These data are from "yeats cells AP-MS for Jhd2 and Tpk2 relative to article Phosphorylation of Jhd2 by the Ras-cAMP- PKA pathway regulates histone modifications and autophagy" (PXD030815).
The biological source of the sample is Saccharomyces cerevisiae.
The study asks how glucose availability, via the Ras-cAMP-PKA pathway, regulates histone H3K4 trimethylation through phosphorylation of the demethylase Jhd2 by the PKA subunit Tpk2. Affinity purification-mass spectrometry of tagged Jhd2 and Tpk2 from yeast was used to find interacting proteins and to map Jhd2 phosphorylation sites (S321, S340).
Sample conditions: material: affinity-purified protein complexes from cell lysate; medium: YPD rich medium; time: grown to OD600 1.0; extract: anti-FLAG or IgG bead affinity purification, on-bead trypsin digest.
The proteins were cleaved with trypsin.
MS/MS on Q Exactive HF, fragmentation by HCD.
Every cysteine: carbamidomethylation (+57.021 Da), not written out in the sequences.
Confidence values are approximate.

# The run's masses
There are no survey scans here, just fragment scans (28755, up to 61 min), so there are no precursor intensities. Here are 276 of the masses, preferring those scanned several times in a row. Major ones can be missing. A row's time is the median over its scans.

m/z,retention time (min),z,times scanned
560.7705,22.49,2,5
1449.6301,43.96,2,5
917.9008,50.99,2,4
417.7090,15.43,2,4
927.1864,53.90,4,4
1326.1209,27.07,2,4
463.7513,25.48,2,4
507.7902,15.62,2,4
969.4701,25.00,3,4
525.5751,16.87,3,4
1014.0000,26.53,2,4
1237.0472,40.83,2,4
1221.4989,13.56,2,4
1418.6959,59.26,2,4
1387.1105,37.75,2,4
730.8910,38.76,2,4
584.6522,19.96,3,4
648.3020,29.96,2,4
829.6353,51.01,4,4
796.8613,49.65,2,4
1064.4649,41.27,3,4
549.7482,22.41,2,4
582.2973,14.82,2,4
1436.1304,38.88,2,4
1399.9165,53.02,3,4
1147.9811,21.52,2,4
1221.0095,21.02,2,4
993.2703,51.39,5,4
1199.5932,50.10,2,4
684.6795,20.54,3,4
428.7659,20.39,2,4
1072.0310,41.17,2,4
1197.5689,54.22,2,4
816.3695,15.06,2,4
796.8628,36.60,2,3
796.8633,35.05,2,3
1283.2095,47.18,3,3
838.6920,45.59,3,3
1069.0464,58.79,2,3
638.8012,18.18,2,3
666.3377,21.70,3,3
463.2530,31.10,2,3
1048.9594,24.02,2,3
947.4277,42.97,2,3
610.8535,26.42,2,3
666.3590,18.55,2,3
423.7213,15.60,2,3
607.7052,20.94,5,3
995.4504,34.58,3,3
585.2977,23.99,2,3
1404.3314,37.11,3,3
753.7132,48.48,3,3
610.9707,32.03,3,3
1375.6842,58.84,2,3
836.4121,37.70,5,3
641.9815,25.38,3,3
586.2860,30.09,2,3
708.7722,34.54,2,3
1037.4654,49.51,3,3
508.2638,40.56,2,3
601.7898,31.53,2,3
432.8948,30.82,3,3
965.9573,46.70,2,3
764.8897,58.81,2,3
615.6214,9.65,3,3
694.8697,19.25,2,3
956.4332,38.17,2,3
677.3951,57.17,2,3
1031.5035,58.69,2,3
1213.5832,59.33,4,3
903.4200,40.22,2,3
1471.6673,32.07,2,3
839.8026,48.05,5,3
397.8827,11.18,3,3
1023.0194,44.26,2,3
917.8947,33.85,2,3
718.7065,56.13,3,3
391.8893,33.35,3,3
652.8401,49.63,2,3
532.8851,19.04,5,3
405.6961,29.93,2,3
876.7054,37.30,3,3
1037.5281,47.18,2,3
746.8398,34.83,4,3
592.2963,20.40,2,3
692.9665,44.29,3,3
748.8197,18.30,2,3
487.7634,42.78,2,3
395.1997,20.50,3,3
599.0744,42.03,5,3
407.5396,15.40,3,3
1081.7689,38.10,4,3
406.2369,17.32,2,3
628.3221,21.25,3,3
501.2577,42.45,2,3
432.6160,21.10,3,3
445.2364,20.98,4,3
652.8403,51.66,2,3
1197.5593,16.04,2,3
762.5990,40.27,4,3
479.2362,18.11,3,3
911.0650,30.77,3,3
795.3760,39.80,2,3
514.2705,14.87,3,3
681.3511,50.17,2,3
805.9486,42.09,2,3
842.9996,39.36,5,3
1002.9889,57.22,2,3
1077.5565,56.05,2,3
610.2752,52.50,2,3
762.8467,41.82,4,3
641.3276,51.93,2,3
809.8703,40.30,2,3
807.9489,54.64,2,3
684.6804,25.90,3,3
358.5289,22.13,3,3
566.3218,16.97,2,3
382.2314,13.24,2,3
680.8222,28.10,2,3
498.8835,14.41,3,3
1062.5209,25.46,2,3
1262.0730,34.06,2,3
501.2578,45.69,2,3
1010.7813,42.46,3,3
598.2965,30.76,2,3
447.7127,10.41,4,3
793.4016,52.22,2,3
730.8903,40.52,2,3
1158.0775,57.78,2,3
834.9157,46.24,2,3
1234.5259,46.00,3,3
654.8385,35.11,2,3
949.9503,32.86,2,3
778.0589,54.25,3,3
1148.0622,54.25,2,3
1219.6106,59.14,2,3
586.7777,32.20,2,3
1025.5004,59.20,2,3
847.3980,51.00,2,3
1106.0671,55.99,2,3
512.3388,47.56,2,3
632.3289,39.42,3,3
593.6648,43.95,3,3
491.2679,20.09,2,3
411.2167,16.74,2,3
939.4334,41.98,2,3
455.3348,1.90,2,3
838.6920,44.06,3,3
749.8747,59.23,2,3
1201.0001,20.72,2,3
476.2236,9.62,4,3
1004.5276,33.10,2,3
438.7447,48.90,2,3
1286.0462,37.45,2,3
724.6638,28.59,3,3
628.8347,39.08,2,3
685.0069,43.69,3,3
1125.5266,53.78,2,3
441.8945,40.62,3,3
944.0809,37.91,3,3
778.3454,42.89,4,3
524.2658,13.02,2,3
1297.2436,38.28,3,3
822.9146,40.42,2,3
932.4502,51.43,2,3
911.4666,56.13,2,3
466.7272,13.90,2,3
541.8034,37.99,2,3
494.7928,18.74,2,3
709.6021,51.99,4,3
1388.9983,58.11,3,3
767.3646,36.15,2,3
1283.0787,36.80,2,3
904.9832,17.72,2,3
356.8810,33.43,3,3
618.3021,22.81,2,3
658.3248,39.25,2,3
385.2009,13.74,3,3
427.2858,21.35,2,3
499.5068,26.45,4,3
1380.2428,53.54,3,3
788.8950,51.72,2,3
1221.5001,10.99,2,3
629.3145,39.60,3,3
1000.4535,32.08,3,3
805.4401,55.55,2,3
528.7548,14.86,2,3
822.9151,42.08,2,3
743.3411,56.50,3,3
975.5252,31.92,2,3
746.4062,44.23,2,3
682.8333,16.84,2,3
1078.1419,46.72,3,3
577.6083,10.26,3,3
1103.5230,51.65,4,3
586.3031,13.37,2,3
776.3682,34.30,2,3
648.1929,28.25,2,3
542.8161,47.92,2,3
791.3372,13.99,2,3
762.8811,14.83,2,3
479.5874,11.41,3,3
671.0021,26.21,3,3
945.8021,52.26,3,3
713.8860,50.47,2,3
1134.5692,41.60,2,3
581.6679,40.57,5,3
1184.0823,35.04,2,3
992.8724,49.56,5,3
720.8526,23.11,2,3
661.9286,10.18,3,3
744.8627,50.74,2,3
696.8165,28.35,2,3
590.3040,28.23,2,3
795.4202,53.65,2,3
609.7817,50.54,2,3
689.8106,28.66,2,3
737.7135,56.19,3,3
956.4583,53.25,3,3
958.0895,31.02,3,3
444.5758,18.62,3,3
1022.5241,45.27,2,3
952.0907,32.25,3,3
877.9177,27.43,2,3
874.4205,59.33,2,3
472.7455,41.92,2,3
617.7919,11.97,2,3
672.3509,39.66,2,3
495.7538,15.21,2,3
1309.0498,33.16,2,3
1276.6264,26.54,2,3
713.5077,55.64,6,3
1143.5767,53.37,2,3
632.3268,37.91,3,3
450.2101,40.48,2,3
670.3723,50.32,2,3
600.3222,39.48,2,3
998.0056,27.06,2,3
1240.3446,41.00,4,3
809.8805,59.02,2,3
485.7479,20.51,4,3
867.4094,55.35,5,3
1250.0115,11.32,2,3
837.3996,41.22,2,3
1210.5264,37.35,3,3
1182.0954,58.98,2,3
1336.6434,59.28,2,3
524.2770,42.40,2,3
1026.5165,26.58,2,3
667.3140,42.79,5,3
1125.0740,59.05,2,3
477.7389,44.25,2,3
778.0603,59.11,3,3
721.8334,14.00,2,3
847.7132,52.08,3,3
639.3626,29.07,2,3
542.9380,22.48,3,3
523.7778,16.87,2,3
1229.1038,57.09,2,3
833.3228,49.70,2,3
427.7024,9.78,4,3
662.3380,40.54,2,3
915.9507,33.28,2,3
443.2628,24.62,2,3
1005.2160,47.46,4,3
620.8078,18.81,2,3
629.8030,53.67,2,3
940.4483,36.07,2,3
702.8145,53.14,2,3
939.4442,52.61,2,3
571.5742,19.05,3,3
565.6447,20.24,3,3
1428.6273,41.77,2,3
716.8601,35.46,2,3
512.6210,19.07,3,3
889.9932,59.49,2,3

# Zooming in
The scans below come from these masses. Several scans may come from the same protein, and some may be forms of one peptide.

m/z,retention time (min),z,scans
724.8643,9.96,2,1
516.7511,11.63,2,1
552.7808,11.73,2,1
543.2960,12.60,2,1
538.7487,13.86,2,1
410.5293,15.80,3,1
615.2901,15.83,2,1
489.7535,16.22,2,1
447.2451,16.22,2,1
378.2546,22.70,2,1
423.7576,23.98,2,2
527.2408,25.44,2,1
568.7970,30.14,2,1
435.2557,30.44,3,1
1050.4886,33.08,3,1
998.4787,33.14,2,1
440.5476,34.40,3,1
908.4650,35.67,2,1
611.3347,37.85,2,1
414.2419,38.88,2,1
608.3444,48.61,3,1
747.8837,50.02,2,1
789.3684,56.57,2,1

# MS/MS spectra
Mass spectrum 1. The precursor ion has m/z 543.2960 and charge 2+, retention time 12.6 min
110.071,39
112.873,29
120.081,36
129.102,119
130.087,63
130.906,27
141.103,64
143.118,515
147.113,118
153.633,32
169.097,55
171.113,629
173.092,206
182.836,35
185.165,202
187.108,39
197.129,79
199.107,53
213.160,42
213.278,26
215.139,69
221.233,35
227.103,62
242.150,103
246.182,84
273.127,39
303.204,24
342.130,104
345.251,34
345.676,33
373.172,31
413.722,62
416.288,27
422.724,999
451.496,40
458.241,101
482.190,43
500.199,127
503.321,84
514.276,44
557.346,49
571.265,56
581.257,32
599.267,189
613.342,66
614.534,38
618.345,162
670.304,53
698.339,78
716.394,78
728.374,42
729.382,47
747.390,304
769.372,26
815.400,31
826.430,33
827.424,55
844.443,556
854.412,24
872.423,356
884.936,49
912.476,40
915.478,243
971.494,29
Explained peaks: 147.113 y1; 246.182 y2; 345.251 y3; 416.288 y4; 503.321 y5; 618.345 y6; 747.390 y7; 844.443 y8; 422.724 y8²⁺; 915.478 y9; 458.241 y9²⁺; 171.113 b2; 242.150 b3; 670.304 b7; 129.102 y1-H2O; 130.087 y1-NH3; 729.382 y7-H2O; 826.430 y8-H2O; 413.722 y8-H2O²⁺; 143.118 a2; 141.103 int AP-CO; 169.097 int AP; 199.107 int PE-CO; 227.103 int PE; 342.130 int PED; 373.172 int DSAV; 500.199 int PEDSA; 599.267 int PEDSAV
Call: AVAPEDSAVVK (99%)
Source protein: Protein disulfide-isomerase (PDI1, P17967)

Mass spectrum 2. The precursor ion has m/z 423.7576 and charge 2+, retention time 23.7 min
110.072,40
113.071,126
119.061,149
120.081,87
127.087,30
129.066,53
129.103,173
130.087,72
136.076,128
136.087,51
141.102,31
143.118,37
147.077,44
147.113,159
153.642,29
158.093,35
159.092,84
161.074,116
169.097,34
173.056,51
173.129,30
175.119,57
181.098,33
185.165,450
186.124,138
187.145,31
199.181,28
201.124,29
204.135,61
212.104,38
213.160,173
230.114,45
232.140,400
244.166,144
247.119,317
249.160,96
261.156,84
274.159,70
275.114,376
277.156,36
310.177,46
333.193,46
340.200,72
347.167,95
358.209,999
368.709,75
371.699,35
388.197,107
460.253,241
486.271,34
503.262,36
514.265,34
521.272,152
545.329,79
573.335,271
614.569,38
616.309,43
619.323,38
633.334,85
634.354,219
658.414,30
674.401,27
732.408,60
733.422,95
Explained peaks: 147.113 y1; 204.135 y2; 261.156 y3; 358.209 y4; 521.272 y5; 634.354 y6; 733.422 y7; 213.160 b2; 129.103 y1-H2O; 130.087 y1-NH3; 186.124 y2-H2O; 340.200 y4-H2O; 185.165 a2; 212.104 int PGG; 136.076 imm(Y)
Call: IVLYPGGK (99%)
Source protein: Protein disulfide-isomerase (PDI1, P17967)

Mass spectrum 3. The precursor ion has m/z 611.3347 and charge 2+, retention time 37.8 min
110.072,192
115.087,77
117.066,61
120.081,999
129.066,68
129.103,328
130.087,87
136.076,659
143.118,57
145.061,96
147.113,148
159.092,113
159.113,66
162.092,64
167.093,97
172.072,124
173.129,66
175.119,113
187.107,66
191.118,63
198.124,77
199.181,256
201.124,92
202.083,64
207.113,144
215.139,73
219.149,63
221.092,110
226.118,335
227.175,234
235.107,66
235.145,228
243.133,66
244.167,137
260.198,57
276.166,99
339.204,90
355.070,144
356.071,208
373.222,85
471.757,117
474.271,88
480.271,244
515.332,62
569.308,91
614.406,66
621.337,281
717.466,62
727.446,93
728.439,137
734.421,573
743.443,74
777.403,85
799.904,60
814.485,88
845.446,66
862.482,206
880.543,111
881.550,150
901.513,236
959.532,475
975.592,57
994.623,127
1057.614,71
Explained peaks: 175.119 y1; 276.166 y2; 373.222 y3; 474.271 y4; 621.337 y5; 734.421 y6; 862.482 y7; 959.532 y8; 480.271 y8²⁺; 845.446 y7-NH3; 471.757 y8-NH3²⁺; 235.145 a2; 198.124 int PQ-CO; 226.118 int PQ; 339.204 int PQL; 120.081 imm(F); 136.076 imm(Y)
Call: YVPQLFTPTR (99%)
Source protein: Endopolyphosphatase (PPN1, Q04119)

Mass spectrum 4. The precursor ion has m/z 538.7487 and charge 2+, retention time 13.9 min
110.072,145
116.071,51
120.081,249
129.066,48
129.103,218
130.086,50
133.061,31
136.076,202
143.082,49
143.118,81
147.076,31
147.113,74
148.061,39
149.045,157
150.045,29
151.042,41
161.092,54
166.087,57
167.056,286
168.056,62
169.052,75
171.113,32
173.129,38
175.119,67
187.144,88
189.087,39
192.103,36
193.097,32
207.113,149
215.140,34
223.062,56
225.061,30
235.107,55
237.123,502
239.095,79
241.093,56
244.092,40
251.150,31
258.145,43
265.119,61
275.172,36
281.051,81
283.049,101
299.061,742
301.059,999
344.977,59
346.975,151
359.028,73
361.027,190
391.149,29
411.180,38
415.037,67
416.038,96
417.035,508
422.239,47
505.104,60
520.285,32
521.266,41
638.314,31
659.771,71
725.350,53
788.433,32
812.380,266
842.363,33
Explained peaks: 147.113 y1; 275.172 y2; 422.239 y3; 638.314 y5; 725.350 y6; 812.380 y7; 265.119 b2; 129.103 y1-H2O; 130.086 y1-NH3; 258.145 y2-NH3; 237.123 a2; 391.149 int SSTD; 120.081 imm(F); 136.076 imm(Y)
Call: TYSSTDFQK (90%)
Source protein: Coatomer subunit beta (SEC26, P41810)

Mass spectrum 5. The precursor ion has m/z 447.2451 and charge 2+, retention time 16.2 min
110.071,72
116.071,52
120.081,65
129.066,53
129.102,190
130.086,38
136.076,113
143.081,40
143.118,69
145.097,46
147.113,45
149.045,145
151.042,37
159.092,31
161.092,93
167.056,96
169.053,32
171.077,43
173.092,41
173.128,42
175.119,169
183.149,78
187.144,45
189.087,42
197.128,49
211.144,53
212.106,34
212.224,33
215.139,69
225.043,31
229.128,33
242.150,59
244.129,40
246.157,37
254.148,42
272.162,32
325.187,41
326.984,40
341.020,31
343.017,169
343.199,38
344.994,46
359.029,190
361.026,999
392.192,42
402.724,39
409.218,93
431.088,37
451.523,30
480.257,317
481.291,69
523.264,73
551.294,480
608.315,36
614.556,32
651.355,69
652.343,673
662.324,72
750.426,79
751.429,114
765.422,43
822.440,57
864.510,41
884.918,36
Explained peaks: 175.119 y1; 246.157 y2; 409.218 y3; 480.257 y4; 551.294 y5; 652.343 y6; 765.422 y7; 822.440 y8; 129.066 b2; 242.150 b3; 343.199 b4; 229.128 y2-NH3; 392.192 y3-NH3; 402.724 y8-H2O²⁺; 325.187 b4-H2O; 244.129 int TAA; 254.148 int GLT-H2O; 272.162 int GLT; 136.076 imm(Y)
Call: AGLTAAYAR (99%)
Source protein: Large ribosomal subunit protein eL13A (RPL13A, Q12690) (or a close relative)

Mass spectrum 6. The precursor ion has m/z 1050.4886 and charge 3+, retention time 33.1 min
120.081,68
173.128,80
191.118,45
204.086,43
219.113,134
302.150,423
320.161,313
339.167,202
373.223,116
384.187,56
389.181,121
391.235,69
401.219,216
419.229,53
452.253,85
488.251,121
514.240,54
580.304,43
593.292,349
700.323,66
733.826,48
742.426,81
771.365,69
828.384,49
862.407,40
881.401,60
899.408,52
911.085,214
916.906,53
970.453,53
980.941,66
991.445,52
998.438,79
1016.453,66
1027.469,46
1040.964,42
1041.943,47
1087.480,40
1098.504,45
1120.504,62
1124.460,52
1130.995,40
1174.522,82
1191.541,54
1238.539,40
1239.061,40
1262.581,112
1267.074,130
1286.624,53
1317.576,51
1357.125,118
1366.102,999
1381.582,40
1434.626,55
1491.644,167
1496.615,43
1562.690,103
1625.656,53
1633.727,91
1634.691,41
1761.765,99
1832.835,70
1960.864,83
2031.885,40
Explained peaks: 862.407 y7; 991.445 y8; 1120.504 y9; 1191.541 y10; 1262.581 y11; 1434.626 y13; 1491.644 y14; 1562.690 y15; 1633.727 y16; 1761.765 y18; 881.401 y18²⁺; 1832.835 y19; 916.906 y19²⁺; 1960.864 y21; 980.941 y21²⁺; 2031.885 y22; 1016.453 y22²⁺; 1087.480 y24²⁺; 1130.995 y25²⁺; 1174.522 y26²⁺; 1238.539 y28²⁺; 1267.074 y29²⁺; 1317.576 y30²⁺; 1366.102 y31²⁺; 219.113 b2; 320.161 b3; 419.229 b4; 1357.125 y31-H2O²⁺; 302.150 b3-H2O; 401.219 b4-H2O; 191.118 a2; 391.235 a4; 384.187 int PTGGA; 120.081 imm(F)
Call: FATVPTGGASSAAAGAAGAAAGGDAAEEEKEEEAK (99%)
Source protein: Large ribosomal subunit protein P2B (RPP2B, P02400)

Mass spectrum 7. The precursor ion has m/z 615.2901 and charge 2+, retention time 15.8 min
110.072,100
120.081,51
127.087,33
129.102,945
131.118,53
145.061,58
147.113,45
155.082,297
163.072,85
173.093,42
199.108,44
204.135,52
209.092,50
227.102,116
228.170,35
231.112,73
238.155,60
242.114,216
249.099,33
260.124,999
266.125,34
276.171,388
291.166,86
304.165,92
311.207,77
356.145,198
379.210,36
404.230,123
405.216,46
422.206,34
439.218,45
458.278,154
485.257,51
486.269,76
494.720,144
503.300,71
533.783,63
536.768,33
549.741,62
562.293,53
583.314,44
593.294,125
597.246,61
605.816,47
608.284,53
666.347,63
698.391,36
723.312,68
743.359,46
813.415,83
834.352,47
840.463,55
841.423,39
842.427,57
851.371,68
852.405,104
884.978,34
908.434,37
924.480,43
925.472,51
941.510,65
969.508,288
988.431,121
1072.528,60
Explained peaks: 147.113 y1; 204.135 y2; 291.166 y3; 422.206 y4; 608.284 y5; 723.312 y6; 851.371 y7; 988.431 y8; 494.720 y8²⁺; 379.210 b3; 129.102 y1-H2O; 834.352 y7-NH3; 549.741 y9-H2O²⁺; 110.072 imm(H)
Call: IQHQDWMSGK (90%)

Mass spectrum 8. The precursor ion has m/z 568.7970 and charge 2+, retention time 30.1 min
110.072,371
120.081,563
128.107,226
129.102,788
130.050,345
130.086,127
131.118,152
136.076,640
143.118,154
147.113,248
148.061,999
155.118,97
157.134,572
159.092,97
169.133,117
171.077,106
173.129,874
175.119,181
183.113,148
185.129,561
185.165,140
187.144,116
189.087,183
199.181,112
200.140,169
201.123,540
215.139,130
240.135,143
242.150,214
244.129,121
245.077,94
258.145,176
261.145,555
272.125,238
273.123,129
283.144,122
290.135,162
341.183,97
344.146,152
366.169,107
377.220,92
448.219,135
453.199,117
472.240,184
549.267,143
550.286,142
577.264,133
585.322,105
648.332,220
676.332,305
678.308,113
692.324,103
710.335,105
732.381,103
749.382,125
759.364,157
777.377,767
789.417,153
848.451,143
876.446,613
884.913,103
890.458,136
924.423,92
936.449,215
Explained peaks: 148.061 y1; 261.145 y2; 732.381 y6; 201.123 b2; 258.145 b3; 648.332 b6; 777.377 b7; 876.446 b8; 130.050 y1-H2O; 183.113 b2-H2O; 240.135 b3-H2O; 759.364 b7-H2O; 173.129 a2; 749.382 a7; 848.451 a8; 244.129 int KD; 245.077 int DE; 344.146 int DEV; 448.219 int GFKD; 472.240 int KDEV; 120.081 imm(F)
Call: VTGFKDEVLE (99%)
Source protein: Small ribosomal subunit protein eS1A (RPS1A, P33442)

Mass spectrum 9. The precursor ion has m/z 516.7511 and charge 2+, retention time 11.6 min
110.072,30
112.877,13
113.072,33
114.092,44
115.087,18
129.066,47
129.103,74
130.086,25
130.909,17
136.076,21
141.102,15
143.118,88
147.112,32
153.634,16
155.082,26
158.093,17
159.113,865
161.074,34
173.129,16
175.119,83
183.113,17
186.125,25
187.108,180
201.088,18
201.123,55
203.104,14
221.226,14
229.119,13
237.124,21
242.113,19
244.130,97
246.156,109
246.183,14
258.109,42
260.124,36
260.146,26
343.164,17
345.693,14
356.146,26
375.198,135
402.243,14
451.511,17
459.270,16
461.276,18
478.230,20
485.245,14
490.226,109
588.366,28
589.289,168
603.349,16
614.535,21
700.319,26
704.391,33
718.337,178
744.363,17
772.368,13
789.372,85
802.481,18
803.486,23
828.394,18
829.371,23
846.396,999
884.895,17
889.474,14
Explained peaks: 175.119 y1; 246.156 y2; 375.198 y3; 490.226 y4; 589.289 y5; 718.337 y6; 789.372 y7; 846.396 y8; 187.108 b2; 244.130 b3; 158.093 y1-NH3; 829.371 y8-NH3; 159.113 a2; 129.066 int GA; 201.088 int AE; 201.123 int EV-CO; 229.119 int EV; 258.109 int GAE
Call: SVGAEVDEAR (99%)
Source protein: Large ribosomal subunit protein P2B (RPP2B, P02400)

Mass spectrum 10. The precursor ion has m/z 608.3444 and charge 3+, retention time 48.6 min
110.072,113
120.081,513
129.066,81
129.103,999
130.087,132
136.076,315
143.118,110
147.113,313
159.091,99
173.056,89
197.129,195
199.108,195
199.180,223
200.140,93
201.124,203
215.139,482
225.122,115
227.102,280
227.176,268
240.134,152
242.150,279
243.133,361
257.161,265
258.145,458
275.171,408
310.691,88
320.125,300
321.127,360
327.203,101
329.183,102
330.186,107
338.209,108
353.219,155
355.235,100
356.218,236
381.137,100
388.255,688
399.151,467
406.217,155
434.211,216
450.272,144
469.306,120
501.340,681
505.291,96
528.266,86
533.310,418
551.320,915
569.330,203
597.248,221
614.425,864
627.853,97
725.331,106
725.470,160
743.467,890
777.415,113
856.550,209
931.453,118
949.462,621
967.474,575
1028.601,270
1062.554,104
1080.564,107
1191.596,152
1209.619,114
Explained peaks: 147.113 y1; 275.171 y2; 388.255 y3; 501.340 y4; 614.425 y5; 743.467 y6; 856.550 y7; 1028.601 y9; 627.853 y11²⁺; 243.133 b2; 569.330 b5; 967.474 b9; 1080.564 b10; 129.103 y1-H2O; 130.087 y1-NH3; 257.161 y2-H2O; 258.145 y2-NH3; 225.122 b2-H2O; 353.219 b3-H2O; 450.272 b4-H2O; 551.320 b5-H2O; 777.415 b7-H2O; 949.462 b9-H2O; 1062.554 b10-H2O; 1191.596 b11-H2O; 215.139 a2; 173.056 int GD; 199.108 int PT; 199.180 int IL-CO; 227.102 int PE; 227.176 int IL; 242.150 int LQ; 327.203 int KPT; 338.209 int LEI-H2O; 355.235 int LLQ; 356.218 int LEI; 399.151 int PEGD; 469.306 int LEIL; 597.248 int PTPEGD
Call: ELKPTPEGDLEILLQK (99%)
Source protein: Beta-lactoglobulin (LGB, P02754, Bos taurus), a common contaminant

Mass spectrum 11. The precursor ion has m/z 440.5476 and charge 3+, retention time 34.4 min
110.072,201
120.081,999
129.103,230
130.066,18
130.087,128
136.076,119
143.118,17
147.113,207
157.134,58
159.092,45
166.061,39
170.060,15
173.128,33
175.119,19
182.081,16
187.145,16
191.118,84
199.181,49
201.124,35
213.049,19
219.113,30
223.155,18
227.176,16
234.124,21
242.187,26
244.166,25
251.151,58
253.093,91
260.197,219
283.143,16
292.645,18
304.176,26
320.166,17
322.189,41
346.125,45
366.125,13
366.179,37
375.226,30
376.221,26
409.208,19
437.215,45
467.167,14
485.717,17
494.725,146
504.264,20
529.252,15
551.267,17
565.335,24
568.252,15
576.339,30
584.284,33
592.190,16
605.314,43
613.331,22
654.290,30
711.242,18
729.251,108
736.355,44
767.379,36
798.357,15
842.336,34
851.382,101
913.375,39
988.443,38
Explained peaks: 147.113 y1; 260.197 y2; 375.226 y3; 504.264 y4; 605.314 y5; 736.355 y6; 851.382 y7; 988.443 y8; 494.725 y8²⁺; 551.267 y9²⁺; 219.113 b2; 584.284 b5; 292.645 b5²⁺; 129.103 y1-H2O; 130.087 y1-NH3; 242.187 y2-H2O; 485.717 y8-H2O²⁺; 798.357 b7-H2O; 191.118 a2; 223.155 int IH-CO; 251.151 int IH; 253.093 int HD; 322.189 int AIH; 346.125 int TED; 366.179 int IHD; 437.215 int AIHD; 110.072 imm(H); 120.081 imm(F)
Call: FAIHDMTEDLK (99%)
Source protein: Protein disulfide-isomerase (PDI1, P17967)

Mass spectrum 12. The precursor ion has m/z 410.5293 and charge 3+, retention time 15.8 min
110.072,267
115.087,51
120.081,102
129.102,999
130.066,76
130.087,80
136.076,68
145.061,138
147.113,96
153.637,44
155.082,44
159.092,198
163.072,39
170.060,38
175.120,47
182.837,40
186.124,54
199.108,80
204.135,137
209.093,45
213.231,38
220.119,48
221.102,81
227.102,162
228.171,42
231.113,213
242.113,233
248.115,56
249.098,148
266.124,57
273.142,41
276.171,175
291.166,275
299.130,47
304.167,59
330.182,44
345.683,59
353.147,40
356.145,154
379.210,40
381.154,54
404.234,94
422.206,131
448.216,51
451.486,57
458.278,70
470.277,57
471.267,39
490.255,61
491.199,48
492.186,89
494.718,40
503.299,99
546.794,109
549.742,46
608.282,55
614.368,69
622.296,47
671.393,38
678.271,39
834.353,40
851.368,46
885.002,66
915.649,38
Same neutral mass as scan 7, at another charge and at about the same time. The peaks in common include that scan's b3, y1, y2, y3, y4, y5, y7 and y8²⁺.
Explained peaks: 147.113 y1; 204.135 y2; 291.166 y3; 422.206 y4; 608.282 y5; 851.368 y7; 494.718 y8²⁺; 379.210 b3; 622.296 b5; 129.102 y1-H2O; 130.087 y1-NH3; 186.124 y2-H2O; 834.353 y7-NH3; 549.742 y9-H2O²⁺; 381.154 int HQD; 110.072 imm(H); 159.092 imm(W)
Call: IQHQDWMSGK (99%)

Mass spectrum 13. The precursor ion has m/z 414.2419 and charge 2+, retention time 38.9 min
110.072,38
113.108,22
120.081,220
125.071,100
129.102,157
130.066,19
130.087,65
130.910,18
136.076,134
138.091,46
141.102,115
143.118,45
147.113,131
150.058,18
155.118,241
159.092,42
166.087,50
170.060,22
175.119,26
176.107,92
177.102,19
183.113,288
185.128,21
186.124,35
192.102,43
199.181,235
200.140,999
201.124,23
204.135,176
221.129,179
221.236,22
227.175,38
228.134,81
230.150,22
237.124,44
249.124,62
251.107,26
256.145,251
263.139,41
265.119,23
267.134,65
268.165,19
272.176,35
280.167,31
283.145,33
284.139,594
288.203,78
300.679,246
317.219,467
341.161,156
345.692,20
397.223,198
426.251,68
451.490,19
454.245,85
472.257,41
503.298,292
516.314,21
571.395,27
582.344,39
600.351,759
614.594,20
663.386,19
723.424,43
Explained peaks: 147.113 y1; 204.135 y2; 317.219 y3; 503.298 y4; 600.351 y5; 300.679 y5²⁺; 228.134 b2; 129.102 y1-H2O; 130.087 y1-NH3; 186.124 y2-H2O; 200.140 a2; 256.145 int PW-CO; 284.139 int PW; 397.223 int LPW; 454.245 int PWLG; 159.092 imm(W)
Call: NLPWLGK (99%)
Source protein: 26S proteasome regulatory subunit RPN2 (RPN2, P32565)

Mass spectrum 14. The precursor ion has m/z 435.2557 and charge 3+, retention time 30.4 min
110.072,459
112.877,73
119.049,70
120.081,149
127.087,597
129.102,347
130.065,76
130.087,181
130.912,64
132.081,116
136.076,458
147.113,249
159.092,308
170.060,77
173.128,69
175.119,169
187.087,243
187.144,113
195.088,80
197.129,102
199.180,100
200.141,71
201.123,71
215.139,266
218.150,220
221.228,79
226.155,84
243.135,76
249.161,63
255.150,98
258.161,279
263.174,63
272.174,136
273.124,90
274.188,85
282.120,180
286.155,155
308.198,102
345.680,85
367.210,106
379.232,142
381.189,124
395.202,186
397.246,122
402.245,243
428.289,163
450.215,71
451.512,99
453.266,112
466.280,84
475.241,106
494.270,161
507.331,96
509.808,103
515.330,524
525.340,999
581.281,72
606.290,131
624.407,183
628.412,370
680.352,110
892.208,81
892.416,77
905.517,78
Explained peaks: 147.113 y1; 218.150 y2; 428.289 y4; 525.340 y5; 263.174 y5²⁺; 624.407 y6; 905.517 y9; 453.266 y9²⁺; 509.808 y10²⁺; 286.155 b2; 680.352 b6; 129.102 y1-H2O; 130.087 y1-NH3; 200.141 y2-H2O; 201.123 y2-NH3; 258.161 a2; 282.120 int SGH; 308.198 int PPI; 379.232 int PPIA; 381.189 int SGHV; 395.202 int LSGH; 110.072 imm(H); 159.092 imm(W)
Call: VWLSGHVPPIAK (99%)
Source protein: Endopolyphosphatase (PPN1, Q04119)

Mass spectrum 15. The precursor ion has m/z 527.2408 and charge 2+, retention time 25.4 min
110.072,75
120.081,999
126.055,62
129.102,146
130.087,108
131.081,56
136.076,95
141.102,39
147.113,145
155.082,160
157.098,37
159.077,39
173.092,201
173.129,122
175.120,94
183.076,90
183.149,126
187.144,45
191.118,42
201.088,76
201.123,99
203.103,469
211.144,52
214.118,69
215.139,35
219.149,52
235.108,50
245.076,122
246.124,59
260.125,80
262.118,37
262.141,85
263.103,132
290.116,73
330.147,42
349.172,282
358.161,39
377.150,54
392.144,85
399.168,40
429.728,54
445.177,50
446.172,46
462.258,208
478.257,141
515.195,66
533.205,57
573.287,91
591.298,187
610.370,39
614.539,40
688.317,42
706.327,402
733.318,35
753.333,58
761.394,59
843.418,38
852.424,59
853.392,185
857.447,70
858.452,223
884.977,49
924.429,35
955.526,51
Explained peaks: 147.113 y1; 262.141 y2; 349.172 y3; 462.258 y4; 591.298 y5; 706.327 y6; 853.392 y7; 924.429 y8; 201.088 b2; 129.102 y1-H2O; 130.087 y1-NH3; 573.287 y5-H2O; 688.317 y6-H2O; 183.076 b2-H2O; 330.147 b3-H2O; 445.177 b4-H2O; 173.092 a2; 173.129 int LS-CO; 201.123 int LS; 235.108 int FD-CO; 245.076 int DE; 263.103 int FD; 358.161 int DEL; 392.144 int FDE; 120.081 imm(F)
Call: EAFDELSDK (99%)
Source protein: Protein disulfide-isomerase (PDI1, P17967)

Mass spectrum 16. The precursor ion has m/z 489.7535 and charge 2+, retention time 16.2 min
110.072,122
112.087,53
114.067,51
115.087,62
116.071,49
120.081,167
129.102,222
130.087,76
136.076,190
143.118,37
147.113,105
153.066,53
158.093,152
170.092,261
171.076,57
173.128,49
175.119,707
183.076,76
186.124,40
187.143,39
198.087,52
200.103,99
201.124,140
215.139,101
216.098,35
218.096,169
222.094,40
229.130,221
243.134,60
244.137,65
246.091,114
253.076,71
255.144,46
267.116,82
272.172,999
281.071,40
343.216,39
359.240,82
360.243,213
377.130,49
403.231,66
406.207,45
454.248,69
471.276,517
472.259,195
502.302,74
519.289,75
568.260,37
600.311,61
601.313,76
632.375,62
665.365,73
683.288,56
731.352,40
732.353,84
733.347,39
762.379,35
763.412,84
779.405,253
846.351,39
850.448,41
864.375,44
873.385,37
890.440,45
Explained peaks: 175.119 y1; 403.231 y3; 502.302 y4; 665.365 y5; 779.405 y6; 200.103 b2; 158.093 y1-NH3; 762.379 y6-NH3; 890.440 y7-NH3; 183.076 b2-NH3; 112.087 imm(R-NH3); 136.076 imm(Y)
Call: AQNYVIDR (99%)
Source protein: Maintenance of telomere capping protein 1 (MTC1, P47018)

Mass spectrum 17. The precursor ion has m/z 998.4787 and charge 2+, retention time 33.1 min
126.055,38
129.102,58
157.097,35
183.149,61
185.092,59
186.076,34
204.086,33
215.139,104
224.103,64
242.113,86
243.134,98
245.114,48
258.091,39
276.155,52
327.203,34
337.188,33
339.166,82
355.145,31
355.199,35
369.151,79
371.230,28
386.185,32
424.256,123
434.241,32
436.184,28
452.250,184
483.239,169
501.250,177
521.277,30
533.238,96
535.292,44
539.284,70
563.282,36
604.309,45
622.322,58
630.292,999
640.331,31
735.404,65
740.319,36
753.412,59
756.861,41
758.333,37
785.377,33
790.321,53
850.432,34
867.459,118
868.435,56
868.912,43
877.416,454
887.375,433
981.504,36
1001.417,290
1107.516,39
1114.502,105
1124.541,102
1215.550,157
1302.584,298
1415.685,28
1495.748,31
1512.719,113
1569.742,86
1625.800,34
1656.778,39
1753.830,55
Explained peaks: 276.155 y2; 436.184 y3; 533.238 y4; 630.292 y5; 790.321 y6; 887.375 y7; 1001.417 y8; 1114.502 y9; 1215.550 y10; 1302.584 y11; 1512.719 y13; 756.861 y13²⁺; 1569.742 y14; 785.377 y14²⁺; 1656.778 y15; 1753.830 y16; 877.416 y16²⁺; 243.134 b2; 563.282 b6-H2O; 215.139 a2; 157.097 int PS-CO; 185.092 int PS; 224.103 int PSG-H2O; 242.113 int PSG; 258.091 int PC; 339.166 int PSGP; 355.145 int PCP; 355.199 int SGPI; 386.185 int PCK; 452.250 int PSGPI; 483.239 int PPCK; 539.284 int PSGPIS; 740.319 int PCPPCK
Call: LEPSGPISTINPCPPCKE (99%)

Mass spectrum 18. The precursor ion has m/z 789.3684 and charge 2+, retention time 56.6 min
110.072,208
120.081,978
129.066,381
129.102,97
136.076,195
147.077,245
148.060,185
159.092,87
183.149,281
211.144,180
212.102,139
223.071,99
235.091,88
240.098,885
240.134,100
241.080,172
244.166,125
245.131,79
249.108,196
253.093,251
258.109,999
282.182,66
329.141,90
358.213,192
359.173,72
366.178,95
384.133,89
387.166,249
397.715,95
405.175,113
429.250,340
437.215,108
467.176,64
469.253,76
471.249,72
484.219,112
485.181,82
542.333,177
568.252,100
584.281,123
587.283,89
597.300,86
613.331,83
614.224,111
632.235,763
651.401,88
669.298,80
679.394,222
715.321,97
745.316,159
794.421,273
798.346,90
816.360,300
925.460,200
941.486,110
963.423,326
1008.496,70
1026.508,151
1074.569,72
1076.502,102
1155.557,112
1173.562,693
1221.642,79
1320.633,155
Explained peaks: 148.060 y1; 249.108 y2; 632.235 y5; 745.316 y6; 816.360 y7; 963.423 y8; 1076.502 y9; 1173.562 y10; 587.283 y10²⁺; 1320.633 y11; 258.109 b2; 405.175 b3; 614.224 y5-H2O; 798.346 y7-H2O; 1155.557 y10-H2O; 240.098 b2-H2O; 241.080 b2-NH3; 387.166 b3-H2O; 484.219 b4-H2O; 597.300 b5-H2O; 183.149 int PL-CO; 211.144 int PL; 253.093 int HD; 358.213 int FPL; 366.178 int IHD; 384.133 int HDM; 429.250 int PLFA; 437.215 int AIHD; 469.253 int FAIH; 485.181 int HDMT; 542.333 int PLFAI; 679.394 int PLFAIH; 110.072 imm(H); 120.081 imm(F)
Call: EQFPLFAIHDMTE (99%)
Source protein: Protein disulfide-isomerase (PDI1, P17967)

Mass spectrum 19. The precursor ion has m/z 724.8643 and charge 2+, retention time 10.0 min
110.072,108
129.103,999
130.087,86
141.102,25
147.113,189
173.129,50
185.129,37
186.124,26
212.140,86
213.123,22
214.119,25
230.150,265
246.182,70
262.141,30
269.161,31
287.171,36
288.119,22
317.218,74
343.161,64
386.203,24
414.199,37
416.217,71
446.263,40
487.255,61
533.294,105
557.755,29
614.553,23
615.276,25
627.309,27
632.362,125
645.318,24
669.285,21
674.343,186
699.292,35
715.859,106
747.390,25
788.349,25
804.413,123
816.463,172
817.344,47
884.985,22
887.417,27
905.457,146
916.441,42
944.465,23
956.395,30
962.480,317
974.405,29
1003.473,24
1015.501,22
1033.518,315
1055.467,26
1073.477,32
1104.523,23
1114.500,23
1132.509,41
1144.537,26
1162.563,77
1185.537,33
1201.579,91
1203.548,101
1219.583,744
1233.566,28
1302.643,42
Explained peaks: 147.113 y1; 246.182 y2; 317.218 y3; 446.263 y4; 533.294 y5; 632.362 y6; 747.390 y7; 804.413 y8; 905.457 y9; 962.480 y10; 1033.518 y11; 1162.563 y12; 1219.583 y13; 674.343 y14²⁺; 230.150 b2; 287.171 b3; 416.217 b4; 487.255 b5; 645.318 b7; 916.441 b10; 1003.473 b11; 1132.509 b12; 1203.548 b13; 129.103 y1-H2O; 130.087 y1-NH3; 944.465 y10-H2O; 1015.501 y11-H2O; 1144.537 y12-H2O; 1201.579 y13-H2O; 212.140 b2-H2O; 213.123 b2-NH3; 269.161 b3-H2O; 627.309 b7-H2O; 343.161 b8-NH3²⁺; 1114.500 b12-H2O; 557.755 b12-H2O²⁺; 1185.537 b13-H2O; 1104.523 a12; 715.859 p-H2O²⁺; 186.124 int KG; 288.119 int SEA; 386.203 int KGEA
Call: TKGEAGTGDVSEAVK (99%)
Source protein: Pyridoxal 5'-phosphate synthase subunit SNZ1 (SNZ1, Q03148) (or a close relative)

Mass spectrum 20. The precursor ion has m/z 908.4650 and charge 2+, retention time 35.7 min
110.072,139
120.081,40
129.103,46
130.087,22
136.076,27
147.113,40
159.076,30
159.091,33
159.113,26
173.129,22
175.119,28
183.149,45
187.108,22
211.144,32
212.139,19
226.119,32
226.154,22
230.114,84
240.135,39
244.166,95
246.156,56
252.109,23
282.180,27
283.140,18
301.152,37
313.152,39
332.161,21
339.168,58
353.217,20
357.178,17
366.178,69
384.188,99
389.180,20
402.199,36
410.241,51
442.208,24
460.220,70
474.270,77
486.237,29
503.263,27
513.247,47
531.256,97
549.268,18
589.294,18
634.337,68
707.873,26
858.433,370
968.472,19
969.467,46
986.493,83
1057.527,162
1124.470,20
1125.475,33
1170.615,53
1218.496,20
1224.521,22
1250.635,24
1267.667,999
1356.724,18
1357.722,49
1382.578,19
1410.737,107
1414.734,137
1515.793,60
Explained peaks: 175.119 y1; 246.156 y2; 474.270 y4; 589.294 y5; 858.433 y8; 986.493 y9; 1057.527 y10; 1170.615 y11; 1267.667 y12; 634.337 y12²⁺; 1414.734 y13; 707.873 y13²⁺; 1515.793 y14; 159.076 b2; 230.114 b3; 301.152 b4; 402.199 b5; 549.268 b6; 969.467 y9-NH3; 1250.635 y12-NH3; 283.140 b4-H2O; 384.188 b5-H2O; 531.256 b6-H2O; 183.149 int PI-CO; 211.144 int PI; 226.119 int QP; 282.180 int PIA; 410.241 int PIAQ; 120.081 imm(F)
Call: SAAATFPIAQPATDVEAR (99%)
Source protein: Large ribosomal subunit protein eL13A (RPL13A, Q12690) (or a close relative)

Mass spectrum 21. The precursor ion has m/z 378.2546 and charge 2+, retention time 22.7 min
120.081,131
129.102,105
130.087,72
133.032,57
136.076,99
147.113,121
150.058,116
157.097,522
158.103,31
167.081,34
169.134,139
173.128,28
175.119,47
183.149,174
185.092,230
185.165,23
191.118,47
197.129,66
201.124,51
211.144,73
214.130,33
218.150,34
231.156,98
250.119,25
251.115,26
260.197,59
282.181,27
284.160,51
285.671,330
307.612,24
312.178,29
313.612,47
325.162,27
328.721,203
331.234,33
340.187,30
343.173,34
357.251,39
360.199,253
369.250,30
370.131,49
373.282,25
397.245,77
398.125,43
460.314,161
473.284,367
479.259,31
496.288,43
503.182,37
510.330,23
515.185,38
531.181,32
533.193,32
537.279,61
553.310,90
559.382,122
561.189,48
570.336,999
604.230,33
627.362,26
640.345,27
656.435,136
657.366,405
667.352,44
Explained peaks: 147.113 y1; 260.197 y2; 373.282 y3; 460.314 y4; 559.382 y5; 656.435 y6; 328.721 y6²⁺; 197.129 b2; 129.102 y1-H2O; 130.087 y1-NH3; 169.134 a2; 369.250 p-H2O²⁺
Call: VPVSLLK (99%)
Source protein: Pyridoxal 5'-phosphate synthase subunit SNZ1 (SNZ1, Q03148)

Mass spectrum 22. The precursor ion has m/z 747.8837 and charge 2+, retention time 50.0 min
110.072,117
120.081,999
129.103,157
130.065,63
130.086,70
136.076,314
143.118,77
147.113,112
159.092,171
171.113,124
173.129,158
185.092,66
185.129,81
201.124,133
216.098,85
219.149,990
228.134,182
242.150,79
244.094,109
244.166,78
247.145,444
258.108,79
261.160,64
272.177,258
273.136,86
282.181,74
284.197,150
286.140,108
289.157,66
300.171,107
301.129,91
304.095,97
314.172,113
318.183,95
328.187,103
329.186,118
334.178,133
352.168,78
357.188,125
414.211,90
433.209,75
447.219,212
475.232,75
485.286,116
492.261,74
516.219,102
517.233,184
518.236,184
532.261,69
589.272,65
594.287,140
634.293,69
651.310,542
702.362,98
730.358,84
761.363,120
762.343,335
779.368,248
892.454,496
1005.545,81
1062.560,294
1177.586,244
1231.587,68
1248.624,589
Explained peaks: 147.113 y1; 447.219 y4; 594.287 y5; 651.310 y6; 779.368 y7; 892.454 y8; 1005.545 y9; 1062.560 y10; 1177.586 y11; 1248.624 y12; 247.145 b2; 318.183 b3; 433.209 b4; 129.103 y1-H2O; 130.086 y1-NH3; 761.363 y7-H2O; 762.343 y7-NH3; 1231.587 y12-NH3; 300.171 b3-H2O; 219.149 a2; 143.118 int VA-CO; 171.113 int VA; 216.098 int NE-CO; 242.150 int LQ; 244.094 int NE; 284.197 int GLL; 286.140 int VAD; 120.081 imm(F)
Call: FVADGLLQGFGNEK (99%)
Source protein: Ribonucleoside-diphosphate reductase small chain 2 (RNR4, P49723)

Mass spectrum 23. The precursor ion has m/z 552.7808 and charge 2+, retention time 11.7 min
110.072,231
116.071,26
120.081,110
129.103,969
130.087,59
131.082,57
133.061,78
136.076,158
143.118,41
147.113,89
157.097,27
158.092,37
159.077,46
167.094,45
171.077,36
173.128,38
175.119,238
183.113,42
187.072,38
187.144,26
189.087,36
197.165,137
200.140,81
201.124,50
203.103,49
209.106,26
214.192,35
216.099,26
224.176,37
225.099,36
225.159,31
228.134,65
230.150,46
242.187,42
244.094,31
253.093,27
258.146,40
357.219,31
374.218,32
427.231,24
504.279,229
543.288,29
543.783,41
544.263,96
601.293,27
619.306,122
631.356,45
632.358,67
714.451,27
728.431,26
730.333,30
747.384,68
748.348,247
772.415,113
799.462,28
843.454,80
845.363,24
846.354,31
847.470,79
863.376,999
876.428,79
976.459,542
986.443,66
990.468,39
Explained peaks: 175.119 y1; 504.279 y4; 619.306 y5; 748.348 y6; 863.376 y7; 976.459 y8; 242.187 b2; 158.092 y1-NH3; 730.333 y6-H2O; 845.363 y7-H2O; 846.354 y7-NH3; 224.176 b2-H2O; 225.159 b2-NH3; 214.192 a2; 544.263 p-NH3²⁺; 173.128 int SL-CO; 183.113 int SL-H2O; 201.124 int SL
Call: KIDEDSLER (99%)
Source protein: Coatomer subunit beta (SEC26, P41810)

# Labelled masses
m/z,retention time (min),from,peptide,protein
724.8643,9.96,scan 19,TKGEAGTGDVSEAVK,SNZ1 (or a close relative)
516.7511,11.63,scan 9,SVGAEVDEAR,RPP2B
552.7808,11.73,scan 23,KIDEDSLER,SEC26
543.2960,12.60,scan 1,AVAPEDSAVVK,PDI1
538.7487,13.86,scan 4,TYSSTDFQK,SEC26
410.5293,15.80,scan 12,IQHQDWMSGK,-
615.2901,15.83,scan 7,IQHQDWMSGK,-
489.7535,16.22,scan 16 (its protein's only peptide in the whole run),AQNYVIDR,MTC1 (rests on one peptide)
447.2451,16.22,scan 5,AGLTAAYAR,RPL13A (or a close relative)
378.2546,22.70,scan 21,VPVSLLK,SNZ1
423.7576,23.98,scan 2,IVLYPGGK,PDI1
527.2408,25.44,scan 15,EAFDELSDK,PDI1
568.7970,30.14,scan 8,VTGFKDEVLE,RPS1A
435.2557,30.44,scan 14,VWLSGHVPPIAK,PPN1
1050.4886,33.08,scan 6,FATVPTGGASSAAAGAAGAAAGGDAAEEEKEEEAK,RPP2B
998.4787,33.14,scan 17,LEPSGPISTINPCPPCKE,-
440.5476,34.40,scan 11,FAIHDMTEDLK,PDI1
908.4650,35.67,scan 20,SAAATFPIAQPATDVEAR,RPL13A (or a close relative)
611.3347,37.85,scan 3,YVPQLFTPTR,PPN1
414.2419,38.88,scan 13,NLPWLGK,RPN2
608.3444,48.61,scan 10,ELKPTPEGDLEILLQK,"LGB of Bos taurus, a contaminant"
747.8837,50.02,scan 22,FVADGLLQGFGNEK,RNR4
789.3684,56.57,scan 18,EQFPLFAIHDMTE,PDI1

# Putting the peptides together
- Scans 1, 2, 11, 15 and 18: 5 peptides of Protein disulfide-isomerase (PDI1, P17967). These scans cover residues 26-36, 309-324, 333-341 and 453-460 of its 522 residues.
- Scans 3 and 14: 2 peptides of Endopolyphosphatase (PPN1, Q04119). These scans cover residues 323-334 and 586-595 of its 674 residues.
- Scans 4 and 23: 2 peptides of Coatomer subunit beta (SEC26, P41810). These scans cover residues 22-30 and 614-622 of its 973 residues.
- Scans 5 and 20: 2 peptides of Large ribosomal subunit protein eL13A (RPL13A, Q12690). These scans cover residues 83-91 and 140-157 of its 199 residues. Each could also come from a close relative.
- Scans 6 and 9: 2 peptides of Large ribosomal subunit protein P2B (RPP2B, P02400). These scans cover residues 29-38 and 63-97 of its 110 residues.
- Scans 19 and 21: 2 peptides of Pyridoxal 5'-phosphate synthase subunit SNZ1 (SNZ1, Q03148). These scans cover residues 147-161 and 191-197 of its 297 residues. 1 of the peptides could also come from a close relative.